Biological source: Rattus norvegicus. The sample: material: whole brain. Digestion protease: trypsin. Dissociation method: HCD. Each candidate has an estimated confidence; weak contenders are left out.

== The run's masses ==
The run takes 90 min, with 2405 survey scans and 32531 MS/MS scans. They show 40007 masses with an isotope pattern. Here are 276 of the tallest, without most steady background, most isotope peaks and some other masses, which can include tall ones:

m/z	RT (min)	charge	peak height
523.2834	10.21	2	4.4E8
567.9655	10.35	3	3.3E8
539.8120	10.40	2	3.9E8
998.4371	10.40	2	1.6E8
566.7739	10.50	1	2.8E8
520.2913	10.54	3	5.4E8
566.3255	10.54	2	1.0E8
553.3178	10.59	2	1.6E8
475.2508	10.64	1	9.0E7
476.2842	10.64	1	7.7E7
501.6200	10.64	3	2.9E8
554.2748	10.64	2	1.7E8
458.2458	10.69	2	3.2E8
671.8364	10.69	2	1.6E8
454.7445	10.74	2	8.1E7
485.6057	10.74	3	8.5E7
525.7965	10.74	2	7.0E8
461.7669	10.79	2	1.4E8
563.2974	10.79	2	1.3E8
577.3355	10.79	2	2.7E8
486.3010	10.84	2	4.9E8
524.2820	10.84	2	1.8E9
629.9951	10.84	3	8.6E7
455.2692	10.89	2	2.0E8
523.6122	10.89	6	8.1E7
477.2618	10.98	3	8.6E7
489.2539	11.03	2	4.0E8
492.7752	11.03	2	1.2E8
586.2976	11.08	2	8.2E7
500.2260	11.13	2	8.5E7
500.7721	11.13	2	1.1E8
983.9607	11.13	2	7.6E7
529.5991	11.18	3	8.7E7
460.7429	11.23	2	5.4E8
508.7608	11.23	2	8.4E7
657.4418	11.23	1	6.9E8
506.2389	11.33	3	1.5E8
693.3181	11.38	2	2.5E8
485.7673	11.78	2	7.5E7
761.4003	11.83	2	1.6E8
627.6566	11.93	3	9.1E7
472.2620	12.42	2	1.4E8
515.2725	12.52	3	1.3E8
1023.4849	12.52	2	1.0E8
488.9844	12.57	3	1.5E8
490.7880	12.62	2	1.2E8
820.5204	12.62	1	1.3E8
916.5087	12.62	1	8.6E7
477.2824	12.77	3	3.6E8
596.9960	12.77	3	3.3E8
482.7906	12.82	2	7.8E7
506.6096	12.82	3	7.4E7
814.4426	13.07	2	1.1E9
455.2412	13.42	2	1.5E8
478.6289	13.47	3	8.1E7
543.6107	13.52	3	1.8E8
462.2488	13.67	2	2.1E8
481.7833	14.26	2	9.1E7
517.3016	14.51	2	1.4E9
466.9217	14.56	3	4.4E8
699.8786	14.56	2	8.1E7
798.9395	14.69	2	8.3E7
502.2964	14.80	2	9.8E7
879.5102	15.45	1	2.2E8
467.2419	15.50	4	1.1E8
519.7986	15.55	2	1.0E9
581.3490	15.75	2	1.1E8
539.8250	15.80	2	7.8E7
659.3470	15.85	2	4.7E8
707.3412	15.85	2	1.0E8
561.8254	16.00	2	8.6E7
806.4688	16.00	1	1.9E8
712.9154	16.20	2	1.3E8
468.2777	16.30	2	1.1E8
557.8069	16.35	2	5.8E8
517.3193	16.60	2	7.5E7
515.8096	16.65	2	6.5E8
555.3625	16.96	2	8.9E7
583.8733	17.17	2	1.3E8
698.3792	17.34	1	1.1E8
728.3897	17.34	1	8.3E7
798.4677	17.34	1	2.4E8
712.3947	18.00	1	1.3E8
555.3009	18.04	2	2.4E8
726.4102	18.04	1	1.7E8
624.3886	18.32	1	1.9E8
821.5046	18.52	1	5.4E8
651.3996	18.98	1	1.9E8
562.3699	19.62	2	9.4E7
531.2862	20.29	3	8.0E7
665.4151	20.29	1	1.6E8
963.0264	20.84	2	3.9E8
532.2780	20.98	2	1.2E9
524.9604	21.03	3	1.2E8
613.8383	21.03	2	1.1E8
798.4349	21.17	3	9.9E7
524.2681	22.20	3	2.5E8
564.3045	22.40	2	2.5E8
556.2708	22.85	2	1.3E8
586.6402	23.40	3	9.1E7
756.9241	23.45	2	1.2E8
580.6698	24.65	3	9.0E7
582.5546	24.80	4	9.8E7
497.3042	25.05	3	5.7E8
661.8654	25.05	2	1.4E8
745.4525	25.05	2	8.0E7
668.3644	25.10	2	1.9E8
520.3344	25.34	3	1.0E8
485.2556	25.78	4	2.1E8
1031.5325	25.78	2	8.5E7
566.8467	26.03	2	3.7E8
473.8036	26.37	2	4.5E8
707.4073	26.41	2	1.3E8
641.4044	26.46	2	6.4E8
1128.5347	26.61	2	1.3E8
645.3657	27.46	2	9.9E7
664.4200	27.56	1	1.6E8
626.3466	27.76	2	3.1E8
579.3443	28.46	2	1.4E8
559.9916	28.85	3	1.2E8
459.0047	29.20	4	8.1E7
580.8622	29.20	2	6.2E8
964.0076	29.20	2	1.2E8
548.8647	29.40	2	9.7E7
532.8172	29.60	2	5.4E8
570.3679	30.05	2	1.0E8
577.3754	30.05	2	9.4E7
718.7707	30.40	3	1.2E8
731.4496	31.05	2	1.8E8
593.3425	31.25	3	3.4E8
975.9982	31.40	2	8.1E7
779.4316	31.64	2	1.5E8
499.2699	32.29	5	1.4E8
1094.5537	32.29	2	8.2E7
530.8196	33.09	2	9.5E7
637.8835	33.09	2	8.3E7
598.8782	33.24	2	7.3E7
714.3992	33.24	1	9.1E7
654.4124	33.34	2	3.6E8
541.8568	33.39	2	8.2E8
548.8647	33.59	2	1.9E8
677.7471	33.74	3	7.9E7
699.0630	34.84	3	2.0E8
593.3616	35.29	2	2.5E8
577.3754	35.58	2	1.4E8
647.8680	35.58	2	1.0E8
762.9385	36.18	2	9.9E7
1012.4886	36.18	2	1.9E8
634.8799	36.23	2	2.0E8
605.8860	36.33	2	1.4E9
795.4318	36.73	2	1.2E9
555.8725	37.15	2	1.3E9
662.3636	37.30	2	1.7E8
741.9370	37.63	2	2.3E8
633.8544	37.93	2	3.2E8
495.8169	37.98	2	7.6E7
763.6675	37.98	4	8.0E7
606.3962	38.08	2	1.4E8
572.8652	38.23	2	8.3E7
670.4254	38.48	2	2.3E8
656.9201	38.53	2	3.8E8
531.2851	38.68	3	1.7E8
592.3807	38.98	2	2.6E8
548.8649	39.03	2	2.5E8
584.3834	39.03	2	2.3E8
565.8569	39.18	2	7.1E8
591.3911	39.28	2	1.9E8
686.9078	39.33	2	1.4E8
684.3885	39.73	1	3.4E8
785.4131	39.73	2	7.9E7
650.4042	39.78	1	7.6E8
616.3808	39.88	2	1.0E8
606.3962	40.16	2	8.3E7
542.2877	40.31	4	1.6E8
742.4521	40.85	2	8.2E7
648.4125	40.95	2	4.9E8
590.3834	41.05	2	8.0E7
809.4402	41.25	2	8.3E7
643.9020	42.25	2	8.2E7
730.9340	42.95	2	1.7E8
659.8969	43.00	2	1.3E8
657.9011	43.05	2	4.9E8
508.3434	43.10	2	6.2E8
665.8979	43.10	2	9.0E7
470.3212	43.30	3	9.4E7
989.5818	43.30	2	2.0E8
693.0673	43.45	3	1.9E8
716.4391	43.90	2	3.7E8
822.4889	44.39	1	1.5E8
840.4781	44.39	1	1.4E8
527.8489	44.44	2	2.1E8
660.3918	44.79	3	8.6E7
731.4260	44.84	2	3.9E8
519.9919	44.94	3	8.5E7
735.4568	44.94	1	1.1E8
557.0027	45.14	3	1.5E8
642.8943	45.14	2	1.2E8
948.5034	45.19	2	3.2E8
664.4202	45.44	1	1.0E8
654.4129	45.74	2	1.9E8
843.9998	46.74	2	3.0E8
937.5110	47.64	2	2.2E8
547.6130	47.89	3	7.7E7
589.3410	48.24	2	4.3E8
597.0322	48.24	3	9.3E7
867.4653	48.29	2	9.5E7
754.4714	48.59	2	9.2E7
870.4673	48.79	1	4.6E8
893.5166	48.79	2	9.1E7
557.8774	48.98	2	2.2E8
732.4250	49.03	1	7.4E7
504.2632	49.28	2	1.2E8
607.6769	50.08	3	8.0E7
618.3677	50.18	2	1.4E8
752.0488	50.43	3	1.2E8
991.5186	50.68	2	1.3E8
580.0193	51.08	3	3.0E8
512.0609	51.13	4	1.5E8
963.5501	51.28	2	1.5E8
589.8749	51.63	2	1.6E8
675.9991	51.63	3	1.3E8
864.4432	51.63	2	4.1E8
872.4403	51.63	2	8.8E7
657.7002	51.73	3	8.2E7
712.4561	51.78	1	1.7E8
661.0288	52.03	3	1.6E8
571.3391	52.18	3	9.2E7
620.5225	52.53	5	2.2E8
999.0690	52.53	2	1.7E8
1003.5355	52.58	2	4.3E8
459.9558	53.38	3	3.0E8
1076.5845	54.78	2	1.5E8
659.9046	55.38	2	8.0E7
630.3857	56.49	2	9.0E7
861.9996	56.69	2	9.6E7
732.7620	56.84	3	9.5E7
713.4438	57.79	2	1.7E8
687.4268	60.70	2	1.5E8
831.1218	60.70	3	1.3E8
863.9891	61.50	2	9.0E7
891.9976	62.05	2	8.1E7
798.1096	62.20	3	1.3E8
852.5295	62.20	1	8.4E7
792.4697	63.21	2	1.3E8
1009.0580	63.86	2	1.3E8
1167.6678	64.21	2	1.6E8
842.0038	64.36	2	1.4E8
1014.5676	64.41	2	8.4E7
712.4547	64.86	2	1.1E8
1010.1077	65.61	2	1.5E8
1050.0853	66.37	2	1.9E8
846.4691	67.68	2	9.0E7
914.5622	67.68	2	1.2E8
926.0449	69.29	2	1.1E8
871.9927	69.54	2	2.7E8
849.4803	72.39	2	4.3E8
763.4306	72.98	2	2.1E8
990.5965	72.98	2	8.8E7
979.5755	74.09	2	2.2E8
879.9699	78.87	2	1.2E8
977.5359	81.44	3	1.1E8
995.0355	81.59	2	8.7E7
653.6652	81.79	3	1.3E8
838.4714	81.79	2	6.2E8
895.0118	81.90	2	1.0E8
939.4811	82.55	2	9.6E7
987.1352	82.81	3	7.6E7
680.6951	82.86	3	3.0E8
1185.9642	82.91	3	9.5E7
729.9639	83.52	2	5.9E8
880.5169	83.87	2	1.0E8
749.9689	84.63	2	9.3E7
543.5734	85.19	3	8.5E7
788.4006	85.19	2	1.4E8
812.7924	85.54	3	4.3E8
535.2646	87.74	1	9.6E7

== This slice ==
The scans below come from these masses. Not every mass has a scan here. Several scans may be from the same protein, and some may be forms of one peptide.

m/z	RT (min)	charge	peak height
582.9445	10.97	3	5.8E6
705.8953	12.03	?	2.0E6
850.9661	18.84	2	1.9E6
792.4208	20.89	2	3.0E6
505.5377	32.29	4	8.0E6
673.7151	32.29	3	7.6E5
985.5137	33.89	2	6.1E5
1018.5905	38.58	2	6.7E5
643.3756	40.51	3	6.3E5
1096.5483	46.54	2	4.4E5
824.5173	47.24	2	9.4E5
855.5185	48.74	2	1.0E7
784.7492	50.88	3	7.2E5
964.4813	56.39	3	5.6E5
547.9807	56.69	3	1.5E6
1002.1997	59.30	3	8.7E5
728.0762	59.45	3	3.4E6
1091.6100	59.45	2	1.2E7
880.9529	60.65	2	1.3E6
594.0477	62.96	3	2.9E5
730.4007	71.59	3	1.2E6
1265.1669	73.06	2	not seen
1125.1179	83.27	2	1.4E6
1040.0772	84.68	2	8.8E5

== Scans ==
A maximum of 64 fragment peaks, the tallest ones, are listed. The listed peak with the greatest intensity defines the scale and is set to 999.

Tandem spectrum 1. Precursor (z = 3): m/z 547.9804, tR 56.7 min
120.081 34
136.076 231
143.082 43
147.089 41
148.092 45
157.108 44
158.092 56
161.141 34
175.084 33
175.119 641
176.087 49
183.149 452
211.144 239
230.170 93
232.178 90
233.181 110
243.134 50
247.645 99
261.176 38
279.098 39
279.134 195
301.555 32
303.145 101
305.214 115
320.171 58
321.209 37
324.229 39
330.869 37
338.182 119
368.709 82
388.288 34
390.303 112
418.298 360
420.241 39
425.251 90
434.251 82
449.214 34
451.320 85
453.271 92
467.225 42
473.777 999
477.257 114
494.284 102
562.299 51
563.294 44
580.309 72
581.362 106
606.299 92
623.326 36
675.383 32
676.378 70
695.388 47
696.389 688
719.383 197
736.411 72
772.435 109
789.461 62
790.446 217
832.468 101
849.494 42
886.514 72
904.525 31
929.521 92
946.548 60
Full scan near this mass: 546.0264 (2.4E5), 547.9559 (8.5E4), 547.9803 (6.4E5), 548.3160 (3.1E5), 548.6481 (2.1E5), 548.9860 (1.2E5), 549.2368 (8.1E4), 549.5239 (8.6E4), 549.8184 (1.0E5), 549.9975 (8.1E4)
Peak assignments:
175.12  y1
494.28  y3
247.65  y3++
623.33  y4
736.41  y5
368.71  y5++
849.49  y6
425.25  y6++
946.55  y7
473.78  y7++
418.30  b1
581.36  b2
696.39  b3
157.11  y1-H2O
158.09  y1-NH3
477.26  y3-NH3
606.30  y4-NH3
719.38  y5-NH3
832.47  y6-NH3
929.52  y7-NH3
390.30  a1
183.15  internal PL-CO
211.14  internal PL
243.13  internal LE
279.10  internal YD
320.17  internal YR
324.23  internal PLL
449.21  internal EYR
453.27  internal PLLE
562.30  internal LEYR
772.44  internal PLLEYR
136.08  imm. Y
305.21  tag ion
Suggested sequence: [TMTpro]-LYDPLLEYRR, probability 99%
From: Phosphatidylinositol-3,5-bisphosphate 3-phosphatase MTMR2 (Mtmr2, A6JN73)

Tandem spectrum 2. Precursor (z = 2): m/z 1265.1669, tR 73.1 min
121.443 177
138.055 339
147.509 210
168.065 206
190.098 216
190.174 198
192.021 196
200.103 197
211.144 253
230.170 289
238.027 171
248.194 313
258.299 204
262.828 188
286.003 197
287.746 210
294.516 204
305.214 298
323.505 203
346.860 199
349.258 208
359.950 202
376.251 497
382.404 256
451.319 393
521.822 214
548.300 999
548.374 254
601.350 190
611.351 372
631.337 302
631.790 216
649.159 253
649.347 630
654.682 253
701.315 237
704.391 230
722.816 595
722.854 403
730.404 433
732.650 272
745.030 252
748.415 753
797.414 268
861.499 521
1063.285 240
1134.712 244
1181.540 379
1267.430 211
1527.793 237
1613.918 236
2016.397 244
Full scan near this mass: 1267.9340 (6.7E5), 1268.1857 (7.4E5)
Peak assignments:
451.32  y1
611.35  y2
797.41  y4
376.25  b1
548.30  b3
649.35  b4
748.42  b5
861.50  b6
631.34  b4-H2O
730.40  b5-H2O
305.21  tag ion
Suggested sequence: [TMTpro]-AGDTVIPLYIPQC[Carbamidomethyl]GEC[Carbamidomethyl]K[TMTpro], probability 99%
From: Alcohol dehydrogenase class-3 (Adh5, P12711)

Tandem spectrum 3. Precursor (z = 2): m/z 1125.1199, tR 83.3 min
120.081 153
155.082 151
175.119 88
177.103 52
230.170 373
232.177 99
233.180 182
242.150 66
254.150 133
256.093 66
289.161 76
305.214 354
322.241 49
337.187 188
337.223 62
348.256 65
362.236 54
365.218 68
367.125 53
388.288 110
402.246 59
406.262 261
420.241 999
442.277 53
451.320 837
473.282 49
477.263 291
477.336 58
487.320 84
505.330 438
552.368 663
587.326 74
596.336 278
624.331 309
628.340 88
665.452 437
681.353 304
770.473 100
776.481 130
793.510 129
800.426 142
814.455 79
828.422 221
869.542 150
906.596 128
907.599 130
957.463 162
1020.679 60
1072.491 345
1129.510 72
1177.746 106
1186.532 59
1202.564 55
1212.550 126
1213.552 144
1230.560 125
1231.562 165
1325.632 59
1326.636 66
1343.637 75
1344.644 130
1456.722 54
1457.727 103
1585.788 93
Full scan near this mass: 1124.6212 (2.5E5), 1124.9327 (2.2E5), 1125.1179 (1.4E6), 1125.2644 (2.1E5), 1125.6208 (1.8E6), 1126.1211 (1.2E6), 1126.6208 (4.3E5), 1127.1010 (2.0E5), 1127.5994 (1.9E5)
Peak assignments:
451.32  y1
552.37  y2
665.45  y3
793.51  y4
906.60  y5
1177.75  y8
420.24  b1
477.26  b2
624.33  b3
681.35  b4
828.42  b5
957.46  b6
1072.49  b7
1129.51  b8
1230.56  b9
1343.64  b10
1456.72  b11
776.48  y4-NH3
1212.55  b9-H2O
1325.63  b10-H2O
596.34  a3
800.43  a5
1202.56  a9
242.15  internal LQ
120.08  imm. F
305.21  tag ion
907.60  y5 13C
1213.55  b9-H2O 13C
1231.56  b9 13C
1326.64  b10-H2O 13C
Suggested sequence: [TMTpro]-DGFGFEDGTLLQLTK[TMTpro], probability 99%
From: Ectonucleoside triphosphate diphosphohydrolase 5 (Entpd5, Q6P6S9)

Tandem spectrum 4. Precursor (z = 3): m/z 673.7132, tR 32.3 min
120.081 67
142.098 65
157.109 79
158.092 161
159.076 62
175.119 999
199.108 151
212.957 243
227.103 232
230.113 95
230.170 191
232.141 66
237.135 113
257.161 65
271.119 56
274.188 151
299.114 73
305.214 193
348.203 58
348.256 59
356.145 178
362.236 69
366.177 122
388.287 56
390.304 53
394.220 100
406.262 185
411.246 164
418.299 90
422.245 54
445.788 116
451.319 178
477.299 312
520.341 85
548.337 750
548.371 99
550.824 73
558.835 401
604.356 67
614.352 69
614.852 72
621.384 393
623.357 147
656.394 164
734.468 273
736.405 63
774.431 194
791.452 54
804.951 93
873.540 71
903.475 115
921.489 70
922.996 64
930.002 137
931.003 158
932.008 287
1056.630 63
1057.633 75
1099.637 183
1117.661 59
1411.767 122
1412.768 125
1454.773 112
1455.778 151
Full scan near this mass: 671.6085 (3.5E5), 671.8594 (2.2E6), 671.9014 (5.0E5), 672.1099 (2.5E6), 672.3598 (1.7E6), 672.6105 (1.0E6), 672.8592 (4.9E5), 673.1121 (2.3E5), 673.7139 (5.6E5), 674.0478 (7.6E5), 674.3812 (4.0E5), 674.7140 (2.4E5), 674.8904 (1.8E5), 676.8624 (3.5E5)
Peak assignments:
175.12  y1
274.19  y2
411.25  y3
621.38  y5
734.47  y6
445.79  y7++
558.84  y9++
623.36  y10++
736.41  y12++
406.26  b1
477.30  b2
548.34  b3
774.43  b5
903.48  b6
804.95  b12++
157.11  y1-H2O
158.09  y1-NH3
257.16  y2-NH3
394.22  y3-NH3
604.36  y5-NH3
873.54  y7-NH3
1099.64  y9-NH3
614.35  y10-H2O++
1454.77  y12-NH3
520.34  a3
199.11  internal PE-CO
227.10  internal PE
237.14  internal HV
348.20  internal PLH
356.15  internal PEE
305.21  tag ion
614.85  y10-H2O++ 13C
1455.78  y12-NH3 13C
Suggested sequence: [TMTpro]-TAAPEEPERLPLHVR, probability 99%
From: SH3 and multiple ankyrin repeat domains protein 1 (Shank1, Q9WV48)

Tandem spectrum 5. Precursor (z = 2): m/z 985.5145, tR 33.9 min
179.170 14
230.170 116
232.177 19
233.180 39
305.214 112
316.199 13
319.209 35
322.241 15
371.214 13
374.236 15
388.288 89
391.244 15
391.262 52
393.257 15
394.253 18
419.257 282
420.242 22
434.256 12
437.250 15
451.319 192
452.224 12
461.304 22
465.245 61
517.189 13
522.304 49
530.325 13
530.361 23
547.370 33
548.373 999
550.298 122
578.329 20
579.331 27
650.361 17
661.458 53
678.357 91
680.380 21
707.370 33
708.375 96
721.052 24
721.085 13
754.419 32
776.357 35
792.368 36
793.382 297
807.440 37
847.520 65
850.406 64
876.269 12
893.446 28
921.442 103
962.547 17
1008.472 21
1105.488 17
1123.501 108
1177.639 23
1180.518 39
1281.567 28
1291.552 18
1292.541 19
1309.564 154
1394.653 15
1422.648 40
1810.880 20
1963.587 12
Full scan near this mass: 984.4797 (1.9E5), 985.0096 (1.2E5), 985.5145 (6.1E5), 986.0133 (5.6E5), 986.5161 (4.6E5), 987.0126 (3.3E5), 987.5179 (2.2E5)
Peak assignments:
451.32  y1
548.37  y2
661.46  y3
847.52  y5
962.55  y6
1177.64  y9
419.26  b1
550.30  b2
678.36  b3
793.38  b4
850.41  b5
921.44  b6
1008.47  b7
1123.50  b8
1180.52  b9
1309.56  b10
1422.65  b11
530.36  y2-H2O
776.36  b4-NH3
1105.49  b8-H2O
1291.55  b10-H2O
1292.54  b10-NH3
391.26  a1
522.30  a2
650.36  a3
893.45  a6
1281.57  a10
1394.65  a11
305.21  tag ion
Suggested sequence: [TMTpro]-NMQDGASDGEIPK[TMTpro], probability 99%
From: Katanin p60 ATPase-containing subunit A-like 1 (Katnal1, Q5XIK7)

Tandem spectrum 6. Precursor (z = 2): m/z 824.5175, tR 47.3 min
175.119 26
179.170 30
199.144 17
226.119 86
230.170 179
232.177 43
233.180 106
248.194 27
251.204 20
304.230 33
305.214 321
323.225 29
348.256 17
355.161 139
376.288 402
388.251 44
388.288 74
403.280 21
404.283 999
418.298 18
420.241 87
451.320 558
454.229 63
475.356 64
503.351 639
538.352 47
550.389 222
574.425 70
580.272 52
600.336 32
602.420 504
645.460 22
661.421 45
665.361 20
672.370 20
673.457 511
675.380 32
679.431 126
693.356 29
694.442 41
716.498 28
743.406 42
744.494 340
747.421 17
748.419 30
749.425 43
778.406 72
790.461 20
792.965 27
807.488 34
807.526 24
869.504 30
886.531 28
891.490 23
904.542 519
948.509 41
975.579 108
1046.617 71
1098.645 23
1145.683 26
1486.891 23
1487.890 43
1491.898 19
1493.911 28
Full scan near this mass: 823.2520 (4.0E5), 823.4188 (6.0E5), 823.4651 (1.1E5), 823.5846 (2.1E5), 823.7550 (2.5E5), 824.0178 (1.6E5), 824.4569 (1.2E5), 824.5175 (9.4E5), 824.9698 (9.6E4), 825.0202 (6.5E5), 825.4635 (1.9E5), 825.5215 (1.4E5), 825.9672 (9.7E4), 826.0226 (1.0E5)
Peak assignments:
451.32  y1
550.39  y2
679.43  y3
807.49  y4
904.54  y5
975.58  y6
1046.62  y7
1145.68  y8
404.28  b1
503.35  b2
602.42  b3
673.46  b4
744.49  b5
1098.65  b8
661.42  y3-H2O
790.46  y4-NH3
886.53  y5-H2O
376.29  a1
475.36  a2
574.43  a3
645.46  a4
716.50  a5
199.14  internal VV
226.12  internal PQ
355.16  internal PQE
454.23  internal PQEV
305.21  tag ion
Suggested sequence: [TMTpro]-VVVAAPQEVK[TMTpro], probability 99%
From: Integrin subunit alpha D (Itgam, A0A0G2K4L8)

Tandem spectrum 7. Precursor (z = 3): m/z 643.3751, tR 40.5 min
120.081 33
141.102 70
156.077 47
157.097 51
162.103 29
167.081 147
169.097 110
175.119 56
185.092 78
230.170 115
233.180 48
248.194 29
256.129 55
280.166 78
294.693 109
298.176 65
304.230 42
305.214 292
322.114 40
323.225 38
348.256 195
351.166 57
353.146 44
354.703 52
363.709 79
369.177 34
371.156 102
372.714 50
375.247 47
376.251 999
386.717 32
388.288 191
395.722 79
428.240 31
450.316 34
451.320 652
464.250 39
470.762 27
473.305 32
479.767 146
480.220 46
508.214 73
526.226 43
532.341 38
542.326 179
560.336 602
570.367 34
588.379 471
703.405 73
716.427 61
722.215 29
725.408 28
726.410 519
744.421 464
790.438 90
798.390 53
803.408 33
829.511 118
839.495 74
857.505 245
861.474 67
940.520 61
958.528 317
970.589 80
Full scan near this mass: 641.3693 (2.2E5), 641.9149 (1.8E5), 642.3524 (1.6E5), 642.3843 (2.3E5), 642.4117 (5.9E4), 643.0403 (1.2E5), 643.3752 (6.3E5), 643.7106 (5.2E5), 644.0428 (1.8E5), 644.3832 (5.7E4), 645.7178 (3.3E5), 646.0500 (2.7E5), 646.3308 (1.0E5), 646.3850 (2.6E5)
Peak assignments:
451.32  y1
588.38  y2
294.69  y2++
703.41  y3
790.44  y4
395.72  y4++
861.47  y5
958.53  y6
479.77  y6++
376.25  b1
473.31  b2
560.34  b3
744.42  b5
857.51  b6
970.59  b7
570.37  y2-H2O
386.72  y4-H2O++
940.52  y6-H2O
470.76  y6-H2O++
542.33  b3-H2O
726.41  b5-H2O
839.50  b6-H2O
348.26  a1
532.34  a3
716.43  a5
829.51  a6
141.10  internal PA-CO
157.10  internal PS-CO
167.08  internal PS-H2O
169.10  internal PA
185.09  internal PS
256.13  internal PAS
280.17  internal PSL-H2O
298.18  internal PSL
369.18  internal PSPS
371.16  internal PASD
508.21  internal PASDH
305.21  tag ion
Suggested sequence: [TMTpro]-APSPSLLPASDHK[TMTpro], probability 99%
From: SH3 and multiple ankyrin repeat domains protein 1 (Shank1, Q9WV48)

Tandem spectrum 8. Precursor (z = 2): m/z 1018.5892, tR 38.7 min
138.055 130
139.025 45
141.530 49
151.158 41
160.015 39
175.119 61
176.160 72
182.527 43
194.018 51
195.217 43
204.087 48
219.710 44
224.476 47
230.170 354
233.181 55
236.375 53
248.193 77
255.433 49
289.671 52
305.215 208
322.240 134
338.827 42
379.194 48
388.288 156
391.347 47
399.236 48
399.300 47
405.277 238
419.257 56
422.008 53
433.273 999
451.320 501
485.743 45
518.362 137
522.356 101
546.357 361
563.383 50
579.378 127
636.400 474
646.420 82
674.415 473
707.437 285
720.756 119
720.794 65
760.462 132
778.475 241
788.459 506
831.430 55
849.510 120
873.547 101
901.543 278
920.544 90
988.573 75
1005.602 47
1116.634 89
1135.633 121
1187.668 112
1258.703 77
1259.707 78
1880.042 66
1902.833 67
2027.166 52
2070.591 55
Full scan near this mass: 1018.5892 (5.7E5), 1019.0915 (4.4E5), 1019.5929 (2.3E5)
Peak assignments:
451.32  y1
522.36  y2
579.38  y3
636.40  y4
707.44  y5
778.48  y6
849.51  y7
920.54  y8
1135.63  y10
433.27  b1
546.36  b2
674.42  b3
788.46  b4
901.54  b5
988.57  b6
1116.63  b7
1187.67  b8
1258.70  b9
405.28  a1
518.36  a2
646.42  a3
760.46  a4
873.55  a5
305.22  tag ion
1259.71  b9 13C
Suggested sequence: [TMTpro]-QLQNISQAAAAGGAK[TMTpro], probability 99%
From: Cytoplasmic dynein 1 heavy chain 1 (Dync1h1, P38650)

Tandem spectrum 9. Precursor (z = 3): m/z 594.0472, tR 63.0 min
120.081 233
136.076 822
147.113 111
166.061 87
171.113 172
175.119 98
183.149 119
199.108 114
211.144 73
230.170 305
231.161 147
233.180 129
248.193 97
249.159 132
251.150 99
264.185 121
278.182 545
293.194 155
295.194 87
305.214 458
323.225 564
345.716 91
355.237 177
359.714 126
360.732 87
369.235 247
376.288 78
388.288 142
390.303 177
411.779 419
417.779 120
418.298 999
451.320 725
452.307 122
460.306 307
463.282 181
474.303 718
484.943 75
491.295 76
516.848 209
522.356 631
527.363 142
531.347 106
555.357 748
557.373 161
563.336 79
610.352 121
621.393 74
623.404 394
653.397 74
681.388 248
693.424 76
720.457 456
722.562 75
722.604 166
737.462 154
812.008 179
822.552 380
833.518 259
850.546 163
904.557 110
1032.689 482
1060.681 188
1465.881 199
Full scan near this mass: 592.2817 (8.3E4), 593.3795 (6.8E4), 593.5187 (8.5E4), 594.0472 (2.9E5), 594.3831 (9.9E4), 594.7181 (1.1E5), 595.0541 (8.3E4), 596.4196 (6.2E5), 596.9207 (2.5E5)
Peak assignments:
451.32  y1
522.36  y2
623.40  y3
720.46  y4
360.73  y4++
231.16  b1++
737.46  b3
369.24  b3++
850.55  b4
474.30  b5++
1060.68  b6
557.37  b2-NH3
833.52  b4-NH3
822.55  a4
1032.69  a6
136.08  imm. Y
305.21  tag ion
Suggested sequence: [TMTpro]-RIYIPLPTAK[TMTpro], probability 99%
From: Katanin p60 ATPase-containing subunit A-like 1 (Katnal1, Q5XIK7)

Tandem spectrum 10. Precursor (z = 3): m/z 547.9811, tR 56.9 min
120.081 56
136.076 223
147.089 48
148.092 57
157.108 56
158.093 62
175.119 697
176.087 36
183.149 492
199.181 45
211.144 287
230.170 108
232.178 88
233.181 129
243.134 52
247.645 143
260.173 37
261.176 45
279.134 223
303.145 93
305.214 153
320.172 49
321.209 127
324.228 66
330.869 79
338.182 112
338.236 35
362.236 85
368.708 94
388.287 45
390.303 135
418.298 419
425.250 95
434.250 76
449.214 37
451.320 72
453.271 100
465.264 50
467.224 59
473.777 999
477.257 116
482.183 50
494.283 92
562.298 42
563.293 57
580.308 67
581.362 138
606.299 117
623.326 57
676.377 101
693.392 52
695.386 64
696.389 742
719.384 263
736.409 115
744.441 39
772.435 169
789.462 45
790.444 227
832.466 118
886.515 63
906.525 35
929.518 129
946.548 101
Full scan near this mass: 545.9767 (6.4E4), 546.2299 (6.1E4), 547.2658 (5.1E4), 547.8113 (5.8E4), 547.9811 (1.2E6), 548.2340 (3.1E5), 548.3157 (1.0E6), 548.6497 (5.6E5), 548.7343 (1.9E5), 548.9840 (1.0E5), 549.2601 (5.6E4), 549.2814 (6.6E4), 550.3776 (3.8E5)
Same precursor as scan 1 and at about the same time. Recurring here: scan 1's y3, y3++, y4, y5, y5++, y6++, y7 and y7++.
Peak assignments:
175.12  y1
494.28  y3
247.65  y3++
623.33  y4
736.41  y5
368.71  y5++
425.25  y6++
946.55  y7
473.78  y7++
418.30  b1
581.36  b2
696.39  b3
906.53  b5
157.11  y1-H2O
158.09  y1-NH3
477.26  y3-NH3
606.30  y4-NH3
719.38  y5-NH3
832.47  y6-NH3
929.52  y7-NH3
465.26  y7-NH3++
390.30  a1
183.15  internal PL-CO
211.14  internal PL
243.13  internal LE
320.17  internal YR
324.23  internal PLL
449.21  internal EYR
453.27  internal PLLE
562.30  internal LEYR
772.44  internal PLLEYR
136.08  imm. Y
305.21  tag ion
Suggested sequence: [TMTpro]-LYDPLLEYRR, probability 99%
From: Phosphatidylinositol-3,5-bisphosphate 3-phosphatase MTMR2 (Mtmr2, A6JN73)

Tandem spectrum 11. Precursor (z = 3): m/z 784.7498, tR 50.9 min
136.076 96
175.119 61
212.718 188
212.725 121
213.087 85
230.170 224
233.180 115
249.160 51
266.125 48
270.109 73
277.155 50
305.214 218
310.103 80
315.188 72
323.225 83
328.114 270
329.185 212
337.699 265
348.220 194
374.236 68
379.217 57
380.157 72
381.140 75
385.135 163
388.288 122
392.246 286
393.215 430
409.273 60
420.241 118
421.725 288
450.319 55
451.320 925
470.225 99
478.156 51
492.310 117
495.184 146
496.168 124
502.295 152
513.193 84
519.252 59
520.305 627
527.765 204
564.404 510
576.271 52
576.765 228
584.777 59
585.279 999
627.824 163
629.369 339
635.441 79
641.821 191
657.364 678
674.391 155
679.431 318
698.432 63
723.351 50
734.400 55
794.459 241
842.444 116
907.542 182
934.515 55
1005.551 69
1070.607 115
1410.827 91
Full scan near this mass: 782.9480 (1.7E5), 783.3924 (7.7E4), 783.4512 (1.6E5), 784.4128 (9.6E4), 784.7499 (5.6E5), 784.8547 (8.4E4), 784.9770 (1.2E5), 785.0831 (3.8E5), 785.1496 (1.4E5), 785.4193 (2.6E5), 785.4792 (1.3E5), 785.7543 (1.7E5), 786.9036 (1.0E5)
Peak assignments:
451.32  y1
564.40  y2
679.43  y3
794.46  y4
907.54  y5
1070.61  y6
392.25  b1
520.31  b2
657.36  b3
329.19  b3++
393.22  b4++
842.44  b5
421.73  b5++
527.77  b7++
585.28  b8++
641.82  b9++
723.35  b10++
502.30  b2-H2O
519.25  b7-NH3++
576.27  b8-H2O++
576.77  b8-NH3++
492.31  a2
629.37  a3
213.09  internal PD
249.16  internal IY-CO
266.13  internal QH
270.11  internal GPD
277.16  internal IY
328.11  internal PDD
385.14  internal GPDD
136.08  imm. Y
305.21  tag ion
Suggested sequence: [TMTpro]-SQHQGPDDIYLDDLK[TMTpro], probability 99%
From: phosphatidate phosphatase (Lpin2, A0A0G2JY62)

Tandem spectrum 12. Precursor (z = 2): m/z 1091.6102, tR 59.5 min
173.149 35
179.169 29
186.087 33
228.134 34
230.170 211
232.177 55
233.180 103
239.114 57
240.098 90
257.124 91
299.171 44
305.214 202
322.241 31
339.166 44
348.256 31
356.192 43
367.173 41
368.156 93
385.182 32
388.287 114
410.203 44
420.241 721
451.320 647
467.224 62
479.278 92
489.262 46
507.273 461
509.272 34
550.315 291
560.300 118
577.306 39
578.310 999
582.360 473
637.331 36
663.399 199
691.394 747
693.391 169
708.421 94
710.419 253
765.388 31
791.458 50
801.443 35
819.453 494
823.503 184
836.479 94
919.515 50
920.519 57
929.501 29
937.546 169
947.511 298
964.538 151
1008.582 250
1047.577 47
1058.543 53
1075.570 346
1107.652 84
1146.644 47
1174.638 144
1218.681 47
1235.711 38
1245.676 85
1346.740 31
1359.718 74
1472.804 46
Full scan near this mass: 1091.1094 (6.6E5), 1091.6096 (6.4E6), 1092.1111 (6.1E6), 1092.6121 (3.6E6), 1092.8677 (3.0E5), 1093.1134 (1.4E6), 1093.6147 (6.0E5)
Peak assignments:
451.32  y1
582.36  y2
710.42  y3
823.50  y4
937.55  y5
1008.58  y6
1107.65  y7
1235.71  y8
420.24  b1
507.27  b2
578.31  b3
691.39  b4
819.45  b5
947.51  b6
1075.57  b7
1174.64  b8
1245.68  b9
1359.72  b10
1472.80  b11
693.39  y3-NH3
920.52  y5-NH3
1218.68  y8-NH3
1346.74  y9-NH3
489.26  b2-H2O
560.30  b3-H2O
801.44  b5-H2O
929.50  b6-H2O
1058.54  b7-NH3
479.28  a2
550.32  a3
663.40  a4
791.46  a5
919.52  a6
1047.58  a7
1146.64  a8
186.09  internal AN
228.13  internal QV
257.12  internal QQ
299.17  internal QVA
356.19  internal QQV
385.18  internal QQQ
305.21  tag ion
Suggested sequence: [TMTpro]-DSAIQQQVANLQMK[TMTpro], probability 99%
From: Cytoplasmic dynein 1 heavy chain 1 (Dync1h1, P38650)

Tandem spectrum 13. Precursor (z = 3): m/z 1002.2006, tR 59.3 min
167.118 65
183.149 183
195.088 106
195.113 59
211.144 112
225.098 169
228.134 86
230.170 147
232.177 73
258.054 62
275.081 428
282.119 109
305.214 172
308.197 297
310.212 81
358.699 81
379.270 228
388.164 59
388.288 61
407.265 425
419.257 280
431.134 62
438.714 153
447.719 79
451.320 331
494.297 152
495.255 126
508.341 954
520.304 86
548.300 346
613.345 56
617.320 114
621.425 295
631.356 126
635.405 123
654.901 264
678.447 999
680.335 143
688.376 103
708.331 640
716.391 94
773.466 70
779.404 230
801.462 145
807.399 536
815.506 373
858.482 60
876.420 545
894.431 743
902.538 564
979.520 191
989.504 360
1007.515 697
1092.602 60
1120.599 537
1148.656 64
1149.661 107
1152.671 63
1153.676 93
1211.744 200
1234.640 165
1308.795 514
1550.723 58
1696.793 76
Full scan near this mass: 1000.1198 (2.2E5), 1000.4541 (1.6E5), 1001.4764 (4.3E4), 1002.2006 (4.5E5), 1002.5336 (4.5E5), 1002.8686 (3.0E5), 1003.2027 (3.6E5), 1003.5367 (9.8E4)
Peak assignments:
451.32  y1
508.34  y2
621.43  y3
678.45  y4
815.51  y5
902.54  y6
1211.74  y9
1308.80  y10
654.90  y10++
419.26  b1
548.30  b2
708.33  b3
807.40  b4
894.43  b5
1007.52  b6
1120.60  b7
1234.64  b8
1696.79  b12
876.42  b5-H2O
989.50  b6-H2O
1550.72  b11-H2O
520.30  a2
680.34  a3
779.40  a4
979.52  a6
1092.60  a7
167.12  internal PP-CO
183.15  internal PL-CO
195.09  internal HG
195.11  internal PP
211.14  internal PL
225.10  internal SH
228.13  internal IN
275.08  internal NC[Carbamidomethyl]
282.12  internal SHG
308.20  internal PPL
310.21  internal PLV
388.16  internal INC[Carbamidomethyl]
407.27  internal PPLV
494.30  internal PPLVS
631.36  internal PPLVSH
305.21  tag ion
Suggested sequence: [TMTpro]-NEC[Carbamidomethyl]VSLINC[Carbamidomethyl]SSQPPLVSHGIGK[TMTpro], probability 99%
From: Double-stranded RNA-binding protein Staufen homolog 1 (Stau1, Q66HP4)

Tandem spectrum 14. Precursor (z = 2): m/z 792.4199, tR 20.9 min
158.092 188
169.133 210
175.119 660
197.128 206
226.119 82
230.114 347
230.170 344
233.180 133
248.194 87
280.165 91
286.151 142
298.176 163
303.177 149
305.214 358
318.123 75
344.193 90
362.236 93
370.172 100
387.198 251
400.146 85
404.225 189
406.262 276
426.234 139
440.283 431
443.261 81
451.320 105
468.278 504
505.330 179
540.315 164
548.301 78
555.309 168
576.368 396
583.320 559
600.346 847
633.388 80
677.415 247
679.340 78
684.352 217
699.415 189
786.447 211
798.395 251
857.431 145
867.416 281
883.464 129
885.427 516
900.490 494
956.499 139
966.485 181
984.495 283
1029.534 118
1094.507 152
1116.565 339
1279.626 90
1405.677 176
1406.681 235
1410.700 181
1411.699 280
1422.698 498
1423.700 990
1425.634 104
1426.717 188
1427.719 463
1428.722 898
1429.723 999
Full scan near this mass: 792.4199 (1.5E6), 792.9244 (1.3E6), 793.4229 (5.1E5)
Peak assignments:
175.12  y1
303.18  y2
404.23  y3
600.35  y5
699.42  y6
786.45  y7
900.49  y8
1029.53  y9
1116.57  y10
468.28  b1
555.31  b2
684.35  b3
798.40  b4
885.43  b5
984.50  b6
158.09  y1-NH3
286.15  y2-NH3
387.20  y3-NH3
583.32  y5-NH3
883.46  y8-NH3
867.42  b5-H2O
966.49  b6-H2O
440.28  a1
857.43  a5
956.50  a6
169.13  internal VP-CO
197.13  internal VP
230.11  internal TQ
280.17  internal PVT-H2O
298.18  internal PVT
426.23  internal PVTQ
305.21  tag ion
Suggested sequence: [TMTpro]-YSENSVPVTQR, probability 99%
From: RGD1566320 (Predicted) (Smim26, A6K766)

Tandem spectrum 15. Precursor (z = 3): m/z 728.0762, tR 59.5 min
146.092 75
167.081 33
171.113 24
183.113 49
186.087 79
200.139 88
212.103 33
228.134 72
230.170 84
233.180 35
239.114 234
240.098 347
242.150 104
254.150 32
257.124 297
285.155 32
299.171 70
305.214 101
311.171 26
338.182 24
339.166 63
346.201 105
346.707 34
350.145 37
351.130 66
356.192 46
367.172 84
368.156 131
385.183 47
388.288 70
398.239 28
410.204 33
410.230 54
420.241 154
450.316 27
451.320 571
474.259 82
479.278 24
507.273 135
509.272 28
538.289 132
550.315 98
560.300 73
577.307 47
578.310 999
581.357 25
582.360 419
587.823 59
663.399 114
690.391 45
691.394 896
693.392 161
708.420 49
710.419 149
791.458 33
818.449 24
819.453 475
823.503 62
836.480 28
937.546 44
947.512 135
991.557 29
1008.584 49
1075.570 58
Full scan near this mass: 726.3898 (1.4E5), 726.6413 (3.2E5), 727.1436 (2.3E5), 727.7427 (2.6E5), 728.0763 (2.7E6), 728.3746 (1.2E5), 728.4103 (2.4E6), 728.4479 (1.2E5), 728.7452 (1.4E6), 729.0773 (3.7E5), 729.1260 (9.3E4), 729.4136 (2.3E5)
Same neutral mass as scan 12, at another charge and at about the same time. Shared peaks include scan 12's b6, b7, y1, y2, y3, y4, y5 and y6.
Peak assignments:
451.32  y1
582.36  y2
710.42  y3
823.50  y4
937.55  y5
1008.58  y6
420.24  b1
507.27  b2
578.31  b3
691.39  b4
819.45  b5
947.51  b6
1075.57  b7
693.39  y3-NH3
991.56  y6-NH3
560.30  b3-H2O
479.28  a2
550.32  a3
663.40  a4
791.46  a5
171.11  internal VA
186.09  internal AN
200.14  internal QV-CO
228.13  internal QV
242.15  internal IQ
257.12  internal QQ
285.16  internal VAN
299.17  internal QVA
356.19  internal QQV
385.18  internal QQQ
398.24  internal VANL
305.21  tag ion
Suggested sequence: [TMTpro]-DSAIQQQVANLQMK[TMTpro], probability 99%
From: Cytoplasmic dynein 1 heavy chain 1 (Dync1h1, P38650)

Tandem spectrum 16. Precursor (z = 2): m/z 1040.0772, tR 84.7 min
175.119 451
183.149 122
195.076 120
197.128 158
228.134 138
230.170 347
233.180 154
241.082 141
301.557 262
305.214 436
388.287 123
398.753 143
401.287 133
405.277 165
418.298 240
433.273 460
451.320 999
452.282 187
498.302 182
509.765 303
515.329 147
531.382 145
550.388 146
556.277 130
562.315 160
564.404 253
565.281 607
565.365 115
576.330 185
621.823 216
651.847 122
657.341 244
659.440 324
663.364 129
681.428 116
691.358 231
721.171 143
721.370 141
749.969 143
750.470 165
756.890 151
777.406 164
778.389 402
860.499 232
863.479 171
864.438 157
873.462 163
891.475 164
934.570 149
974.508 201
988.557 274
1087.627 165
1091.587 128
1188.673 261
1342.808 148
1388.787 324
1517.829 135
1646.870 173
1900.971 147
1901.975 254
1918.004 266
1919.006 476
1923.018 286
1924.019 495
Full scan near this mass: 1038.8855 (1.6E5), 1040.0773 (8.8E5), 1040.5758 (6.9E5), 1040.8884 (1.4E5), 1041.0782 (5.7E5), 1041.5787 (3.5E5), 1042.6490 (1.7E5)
Peak assignments:
175.12  y1
401.29  y3
515.33  y4
860.50  y7
988.56  y8
1087.63  y9
1188.67  y10
1388.79  y12
1517.83  y13
1646.87  y14
433.27  b1
562.32  b2
691.36  b3
778.39  b4
891.48  b5
1091.59  b7
498.30  y4-NH3
873.46  b5-H2O
974.51  b6-H2O
405.28  a1
663.36  a3
863.48  a5
305.21  tag ion
Suggested sequence: [TMTpro]-QEESITVQTMINILR, probability 99%
From: Secernin-1 (Scrn1, Q6AY84)

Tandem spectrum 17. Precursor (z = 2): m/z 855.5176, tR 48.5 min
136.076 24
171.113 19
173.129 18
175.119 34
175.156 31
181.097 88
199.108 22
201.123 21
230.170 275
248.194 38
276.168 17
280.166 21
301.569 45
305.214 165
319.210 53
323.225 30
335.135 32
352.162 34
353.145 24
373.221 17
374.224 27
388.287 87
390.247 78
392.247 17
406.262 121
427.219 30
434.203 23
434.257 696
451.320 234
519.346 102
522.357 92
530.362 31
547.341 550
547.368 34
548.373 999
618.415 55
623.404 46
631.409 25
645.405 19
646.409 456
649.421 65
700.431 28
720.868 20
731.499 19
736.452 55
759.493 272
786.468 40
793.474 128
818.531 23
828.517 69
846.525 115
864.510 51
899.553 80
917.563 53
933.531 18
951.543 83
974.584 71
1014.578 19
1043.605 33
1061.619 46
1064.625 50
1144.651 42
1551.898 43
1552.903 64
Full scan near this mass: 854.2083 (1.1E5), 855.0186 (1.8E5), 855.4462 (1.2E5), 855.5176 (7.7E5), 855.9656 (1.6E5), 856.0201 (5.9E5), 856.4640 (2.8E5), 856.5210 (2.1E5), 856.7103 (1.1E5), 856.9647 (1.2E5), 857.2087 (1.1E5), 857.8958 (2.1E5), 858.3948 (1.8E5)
Peak assignments:
451.32  y1
548.37  y2
649.42  y3
736.45  y4
793.47  y5
864.51  y6
951.54  y7
1064.63  y8
434.26  b1
547.34  b2
646.41  b3
759.49  b4
846.53  b5
917.56  b6
974.58  b7
1061.62  b8
530.36  y2-H2O
631.41  y3-H2O
933.53  y7-H2O
828.52  b5-H2O
899.55  b6-H2O
1043.61  b8-H2O
1144.65  b9-H2O
406.26  a1
519.35  a2
618.42  a3
731.50  a4
818.53  a5
171.11  internal TP-CO
173.13  internal LS-CO
181.10  internal TP-H2O
199.11  internal TP
201.12  internal LS
305.21  tag ion
Suggested sequence: [TMTpro]-EIVLSAGSTPK[TMTpro], probability 99%
From: Cytoplasmic dynein 1 heavy chain 1 (Dync1h1, P38650)

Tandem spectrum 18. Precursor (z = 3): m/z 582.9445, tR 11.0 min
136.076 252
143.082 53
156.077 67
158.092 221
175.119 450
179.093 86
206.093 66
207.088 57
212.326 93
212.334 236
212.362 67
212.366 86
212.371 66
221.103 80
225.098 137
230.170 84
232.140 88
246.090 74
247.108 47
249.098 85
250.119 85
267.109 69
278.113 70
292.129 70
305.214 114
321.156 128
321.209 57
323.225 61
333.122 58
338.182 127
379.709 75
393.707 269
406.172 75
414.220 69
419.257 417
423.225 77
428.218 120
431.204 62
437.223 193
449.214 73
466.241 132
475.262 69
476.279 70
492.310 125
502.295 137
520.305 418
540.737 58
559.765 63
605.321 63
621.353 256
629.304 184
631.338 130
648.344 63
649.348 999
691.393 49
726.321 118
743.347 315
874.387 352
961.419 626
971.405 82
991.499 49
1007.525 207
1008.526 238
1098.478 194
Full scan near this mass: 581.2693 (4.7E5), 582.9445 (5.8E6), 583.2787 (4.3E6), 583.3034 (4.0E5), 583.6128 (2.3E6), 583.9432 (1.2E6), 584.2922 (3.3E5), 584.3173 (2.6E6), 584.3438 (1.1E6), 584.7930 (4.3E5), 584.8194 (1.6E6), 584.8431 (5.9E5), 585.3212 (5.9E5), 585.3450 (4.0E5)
Peak assignments:
175.12  y1
338.18  y2
466.24  y3
629.30  y4
743.35  y5
874.39  y6
961.42  y7
1098.48  y8
419.26  b1
520.31  b2
649.35  b3
393.71  b4++
437.22  b5++
559.77  b7++
158.09  y1-NH3
321.16  y2-NH3
449.21  y3-NH3
726.32  y5-NH3
540.74  y8-H2O++
502.30  b2-H2O
631.34  b3-H2O
428.22  b5-H2O++
492.31  a2
621.35  a3
207.09  internal HS-H2O
225.10  internal HS
246.09  internal MN
249.10  internal EH-H2O
250.12  internal NY-CO
267.11  internal EH
278.11  internal NY
292.13  internal YQ
333.12  internal SMN
406.17  internal NYQ
136.08  imm. Y
305.21  tag ion
Suggested sequence: [TMTpro]-NTEHSMNYQYR, probability 99%
From: Interleukin enhancer-binding factor 3 (Ilf3, Q9JIL3)

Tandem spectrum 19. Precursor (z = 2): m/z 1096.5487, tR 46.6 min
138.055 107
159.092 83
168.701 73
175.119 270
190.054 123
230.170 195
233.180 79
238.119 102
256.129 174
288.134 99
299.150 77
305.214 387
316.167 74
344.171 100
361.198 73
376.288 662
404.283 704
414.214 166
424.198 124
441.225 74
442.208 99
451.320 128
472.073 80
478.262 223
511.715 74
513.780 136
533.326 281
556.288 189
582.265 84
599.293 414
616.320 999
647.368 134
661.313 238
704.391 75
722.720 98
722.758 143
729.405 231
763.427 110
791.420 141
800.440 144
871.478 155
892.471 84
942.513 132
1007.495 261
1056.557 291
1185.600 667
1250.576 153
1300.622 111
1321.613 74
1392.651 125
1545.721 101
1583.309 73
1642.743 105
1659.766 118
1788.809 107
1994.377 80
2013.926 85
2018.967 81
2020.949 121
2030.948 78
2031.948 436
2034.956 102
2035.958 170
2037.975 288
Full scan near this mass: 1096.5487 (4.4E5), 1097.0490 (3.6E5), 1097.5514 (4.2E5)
Peak assignments:
175.12  y1
361.20  y2
616.32  y5
729.41  y6
800.44  y7
871.48  y8
942.51  y9
1056.56  y10
1185.60  y11
1300.62  y12
1545.72  y15
1659.77  y16
1788.81  y17
404.28  b1
533.33  b2
647.37  b3
704.39  b4
791.42  b5
892.47  b6
1007.50  b7
1250.58  b9
1321.61  b10
1392.65  b11
344.17  y2-NH3
599.29  y5-NH3
1642.74  y16-NH3
376.29  a1
763.43  a5
238.12  internal PGT-H2O
256.13  internal PGT
288.13  internal TW
442.21  internal PGTW
159.09  imm. W
305.21  tag ion
Suggested sequence: [TMTpro]-VENGSTDENAAALPGTWR, probability 99%
From: GTPase activating Rap/RanGAP domain-like 3 (Garnl3, A0A8I5ZUD1)

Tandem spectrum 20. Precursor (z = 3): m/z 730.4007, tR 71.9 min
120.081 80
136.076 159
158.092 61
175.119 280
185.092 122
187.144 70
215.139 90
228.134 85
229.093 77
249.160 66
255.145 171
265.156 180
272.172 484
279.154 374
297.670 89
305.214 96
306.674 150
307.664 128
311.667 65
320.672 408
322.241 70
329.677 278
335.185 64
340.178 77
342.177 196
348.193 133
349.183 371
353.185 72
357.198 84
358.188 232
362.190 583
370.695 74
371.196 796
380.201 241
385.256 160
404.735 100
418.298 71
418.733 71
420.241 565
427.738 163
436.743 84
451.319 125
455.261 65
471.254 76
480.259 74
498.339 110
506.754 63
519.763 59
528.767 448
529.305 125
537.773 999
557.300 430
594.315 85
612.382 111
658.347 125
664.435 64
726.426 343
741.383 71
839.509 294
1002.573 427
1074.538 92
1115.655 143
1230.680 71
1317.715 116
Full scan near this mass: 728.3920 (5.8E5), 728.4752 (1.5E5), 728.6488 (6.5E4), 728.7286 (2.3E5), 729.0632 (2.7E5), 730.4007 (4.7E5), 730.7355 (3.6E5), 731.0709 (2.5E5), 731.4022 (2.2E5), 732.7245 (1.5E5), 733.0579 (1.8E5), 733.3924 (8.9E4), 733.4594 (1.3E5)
Peak assignments:
175.12  y1
272.17  y2
385.26  y3
498.34  y4
612.38  y5
726.43  y6
839.51  y7
1002.57  y8
1115.66  y9
1230.68  y10
1317.72  y11
420.24  b1
557.30  b2
279.15  b2++
658.35  b3
329.68  b3++
380.20  b4++
436.74  b5++
480.26  b6++
1074.54  b7
537.77  b7++
594.32  b8++
158.09  y1-NH3
255.15  y2-NH3
320.67  b3-H2O++
741.38  b4-H2O
371.20  b4-H2O++
427.74  b5-H2O++
471.25  b6-H2O++
528.77  b7-H2O++
529.31  a2
187.14  internal TL-CO
215.14  internal TL
228.13  internal LN
229.09  internal NN
342.18  internal LNN
455.26  internal LNNI
136.08  imm. Y
305.21  tag ion
Suggested sequence: [TMTpro]-DHTTLSDIYLNNIIPR, probability 99%
From: SLIT-ROBO Rho GTPase-activating protein 2 (Srgap2, D4A208)

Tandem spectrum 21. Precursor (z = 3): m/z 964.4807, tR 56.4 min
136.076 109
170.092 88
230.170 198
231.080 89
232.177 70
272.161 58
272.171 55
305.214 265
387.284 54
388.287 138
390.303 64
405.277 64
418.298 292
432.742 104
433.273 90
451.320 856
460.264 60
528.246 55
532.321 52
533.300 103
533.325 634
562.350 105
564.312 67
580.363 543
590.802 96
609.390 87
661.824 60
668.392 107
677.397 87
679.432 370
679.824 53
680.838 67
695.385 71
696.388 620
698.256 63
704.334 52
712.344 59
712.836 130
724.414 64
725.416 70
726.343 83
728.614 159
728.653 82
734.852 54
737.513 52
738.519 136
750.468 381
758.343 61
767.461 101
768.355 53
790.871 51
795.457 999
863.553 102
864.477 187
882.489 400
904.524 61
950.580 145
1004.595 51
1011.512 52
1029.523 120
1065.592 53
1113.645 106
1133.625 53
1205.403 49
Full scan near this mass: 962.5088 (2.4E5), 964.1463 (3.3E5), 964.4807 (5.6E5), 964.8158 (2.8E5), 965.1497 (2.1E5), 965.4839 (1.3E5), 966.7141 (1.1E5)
Peak assignments:
451.32  y1
580.36  y2
679.43  y3
750.47  y4
863.55  y5
950.58  y6
1113.65  y7
418.30  b1
533.33  b2
696.39  b3
795.46  b4
882.49  b5
1029.52  b6
562.35  y2-H2O
864.48  b5-H2O
1011.51  b6-H2O
390.30  a1
668.39  a3
767.46  a4
272.16  internal SLA
136.08  imm. Y
305.21  tag ion
Suggested sequence: [TMTpro]-LDYVSM[Oxidation]M[Oxidation]C[Carbamidomethyl]NEQAYSLAVEK[TMTpro], probability 90%
From: NADH dehydrogenase [ubiquinone] iron-sulfur protein 2, mitochondrial (Ndufs2, Q641Y2)

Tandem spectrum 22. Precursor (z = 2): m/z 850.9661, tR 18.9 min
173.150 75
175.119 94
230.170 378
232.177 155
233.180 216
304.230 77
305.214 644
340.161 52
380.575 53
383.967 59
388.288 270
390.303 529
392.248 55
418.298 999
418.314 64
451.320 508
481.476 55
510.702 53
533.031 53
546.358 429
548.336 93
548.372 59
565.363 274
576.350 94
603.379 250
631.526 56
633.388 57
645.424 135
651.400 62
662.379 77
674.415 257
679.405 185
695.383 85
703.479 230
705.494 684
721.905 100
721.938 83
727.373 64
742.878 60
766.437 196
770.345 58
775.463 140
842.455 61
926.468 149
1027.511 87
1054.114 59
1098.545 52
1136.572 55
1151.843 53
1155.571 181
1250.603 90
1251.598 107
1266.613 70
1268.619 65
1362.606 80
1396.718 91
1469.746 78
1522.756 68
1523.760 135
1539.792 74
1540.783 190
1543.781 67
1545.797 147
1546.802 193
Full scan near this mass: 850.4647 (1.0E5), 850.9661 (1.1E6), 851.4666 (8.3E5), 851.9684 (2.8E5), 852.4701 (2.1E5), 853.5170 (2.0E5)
Peak assignments:
451.32  y1
565.36  y2
679.41  y3
766.44  y4
926.47  y5
1027.51  y6
1098.55  y7
1155.57  y8
418.30  b1
546.36  b2
603.38  b3
674.42  b4
775.46  b5
1136.57  b8
1250.60  b9
548.34  y2-NH3
662.38  y3-NH3
1266.61  y9-NH3
390.30  a1
842.46  p-NH3++
305.21  tag ion
1251.60  b9 13C
Suggested sequence: [TMTpro]-LQGATC[Carbamidomethyl]SNNK[TMTpro], probability 99%
From: Cytoplasmic dynein 1 heavy chain 1 (Dync1h1, P38650)

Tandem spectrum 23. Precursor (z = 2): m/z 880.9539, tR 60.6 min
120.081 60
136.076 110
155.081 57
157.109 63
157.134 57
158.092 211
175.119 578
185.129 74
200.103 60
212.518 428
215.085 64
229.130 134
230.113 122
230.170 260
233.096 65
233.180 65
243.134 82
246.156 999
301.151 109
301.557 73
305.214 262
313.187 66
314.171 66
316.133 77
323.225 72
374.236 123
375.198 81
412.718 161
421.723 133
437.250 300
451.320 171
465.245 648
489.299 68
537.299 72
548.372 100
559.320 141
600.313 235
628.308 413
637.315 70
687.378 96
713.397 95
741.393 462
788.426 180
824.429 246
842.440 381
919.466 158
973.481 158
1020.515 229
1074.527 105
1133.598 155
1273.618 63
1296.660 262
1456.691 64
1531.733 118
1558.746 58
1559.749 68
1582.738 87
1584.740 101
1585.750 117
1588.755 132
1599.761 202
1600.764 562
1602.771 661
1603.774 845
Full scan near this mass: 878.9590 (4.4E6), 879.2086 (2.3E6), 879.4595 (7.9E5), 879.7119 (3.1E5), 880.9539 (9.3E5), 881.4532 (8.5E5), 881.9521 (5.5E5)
Peak assignments:
175.12  y1
246.16  y2
375.20  y3
559.32  y5
687.38  y6
788.43  y7
919.47  y8
1020.52  y9
1133.60  y10
1296.66  y11
465.25  b1
628.31  b2
741.39  b3
842.44  b4
973.48  b5
1074.53  b6
1273.62  b8
157.11  y1-H2O
158.09  y1-NH3
229.13  y2-NH3
824.43  b4-H2O
437.25  a1
600.31  a2
713.40  a3
157.13  internal AL-CO
185.13  internal AL
200.10  internal QA
215.09  internal TM-H2O
230.11  internal TQ
233.10  internal TM
243.13  internal LE
301.15  internal TQA
313.19  internal QAL
314.17  internal ALE
136.08  imm. Y
305.21  tag ion
Suggested sequence: [TMTpro]-C[Carbamidomethyl]YLTMTQALEAR, probability 99%
From: Cytoplasmic dynein 1 heavy chain 1 (Dync1h1, P38650)

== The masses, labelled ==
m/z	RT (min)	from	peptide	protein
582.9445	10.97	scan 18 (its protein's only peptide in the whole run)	[TMTpro]-NTEHSMNYQYR	Ilf3 (rests on one peptide)
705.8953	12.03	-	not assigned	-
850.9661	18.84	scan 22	[TMTpro]-LQGATC[Carbamidomethyl]SNNK[TMTpro]	Dync1h1
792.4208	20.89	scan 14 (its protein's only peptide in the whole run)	[TMTpro]-YSENSVPVTQR	Smim26 (rests on one peptide)
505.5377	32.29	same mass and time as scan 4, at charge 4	[TMTpro]-TAAPEEPERLPLHVR	Shank1
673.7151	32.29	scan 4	[TMTpro]-TAAPEEPERLPLHVR	Shank1
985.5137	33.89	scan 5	[TMTpro]-NMQDGASDGEIPK[TMTpro]	Katnal1
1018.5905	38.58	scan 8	[TMTpro]-QLQNISQAAAAGGAK[TMTpro]	Dync1h1
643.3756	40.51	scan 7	[TMTpro]-APSPSLLPASDHK[TMTpro]	Shank1
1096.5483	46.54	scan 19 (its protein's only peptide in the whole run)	[TMTpro]-VENGSTDENAAALPGTWR	Garnl3 (rests on one peptide)
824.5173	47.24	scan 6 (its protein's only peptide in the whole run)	[TMTpro]-VVVAAPQEVK[TMTpro]	Itgam (rests on one peptide)
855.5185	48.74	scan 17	[TMTpro]-EIVLSAGSTPK[TMTpro]	Dync1h1
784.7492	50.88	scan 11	[TMTpro]-SQHQGPDDIYLDDLK[TMTpro]	Lpin2
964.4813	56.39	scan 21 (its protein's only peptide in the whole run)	[TMTpro]-LDYVSM[Oxidation]M[Oxidation]C[Carbamidomethyl]NEQAYSLAVEK[TMTpro]	Ndufs2 (rests on one peptide)
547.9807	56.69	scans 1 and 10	[TMTpro]-LYDPLLEYRR	Mtmr2
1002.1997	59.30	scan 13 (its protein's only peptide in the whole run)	[TMTpro]-NEC[Carbamidomethyl]VSLINC[Carbamidomethyl]SSQPPLVSHGIGK[TMTpro]	Stau1 (rests on one peptide)
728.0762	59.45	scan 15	[TMTpro]-DSAIQQQVANLQMK[TMTpro]	Dync1h1
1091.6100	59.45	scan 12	[TMTpro]-DSAIQQQVANLQMK[TMTpro]	Dync1h1
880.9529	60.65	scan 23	[TMTpro]-C[Carbamidomethyl]YLTMTQALEAR	Dync1h1
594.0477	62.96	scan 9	[TMTpro]-RIYIPLPTAK[TMTpro]	Katnal1
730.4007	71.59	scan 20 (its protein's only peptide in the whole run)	[TMTpro]-DHTTLSDIYLNNIIPR	Srgap2 (rests on one peptide)
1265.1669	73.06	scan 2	[TMTpro]-AGDTVIPLYIPQC[Carbamidomethyl]GEC[Carbamidomethyl]K[TMTpro]	Adh5
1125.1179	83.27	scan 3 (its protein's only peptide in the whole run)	[TMTpro]-DGFGFEDGTLLQLTK[TMTpro]	Entpd5 (rests on one peptide)
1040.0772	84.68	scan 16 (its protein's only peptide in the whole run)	[TMTpro]-QEESITVQTMINILR	Scrn1 (rests on one peptide)

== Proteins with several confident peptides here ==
- Scans 4 and 7: 2 peptides of SH3 and multiple ankyrin repeat domains protein 1 (Shank1, Q9WV48). These scans cover residues 1485-1499 and 2004-2016 of its 2167 residues.
- Scans 5 and 9: 2 peptides of Katanin p60 ATPase-containing subunit A-like 1 (Katnal1, Q5XIK7). These scans cover residues 166-178 and 373-382 of its 488 residues.
- Scans 8, 12, 15, 17, 22 and 23: 5 peptides of Cytoplasmic dynein 1 heavy chain 1 (Dync1h1, P38650). These scans cover residues 1227-1240, 1886-1897, 3911-3921, 4486-4500 and 4563-4572 of its 4644 residues.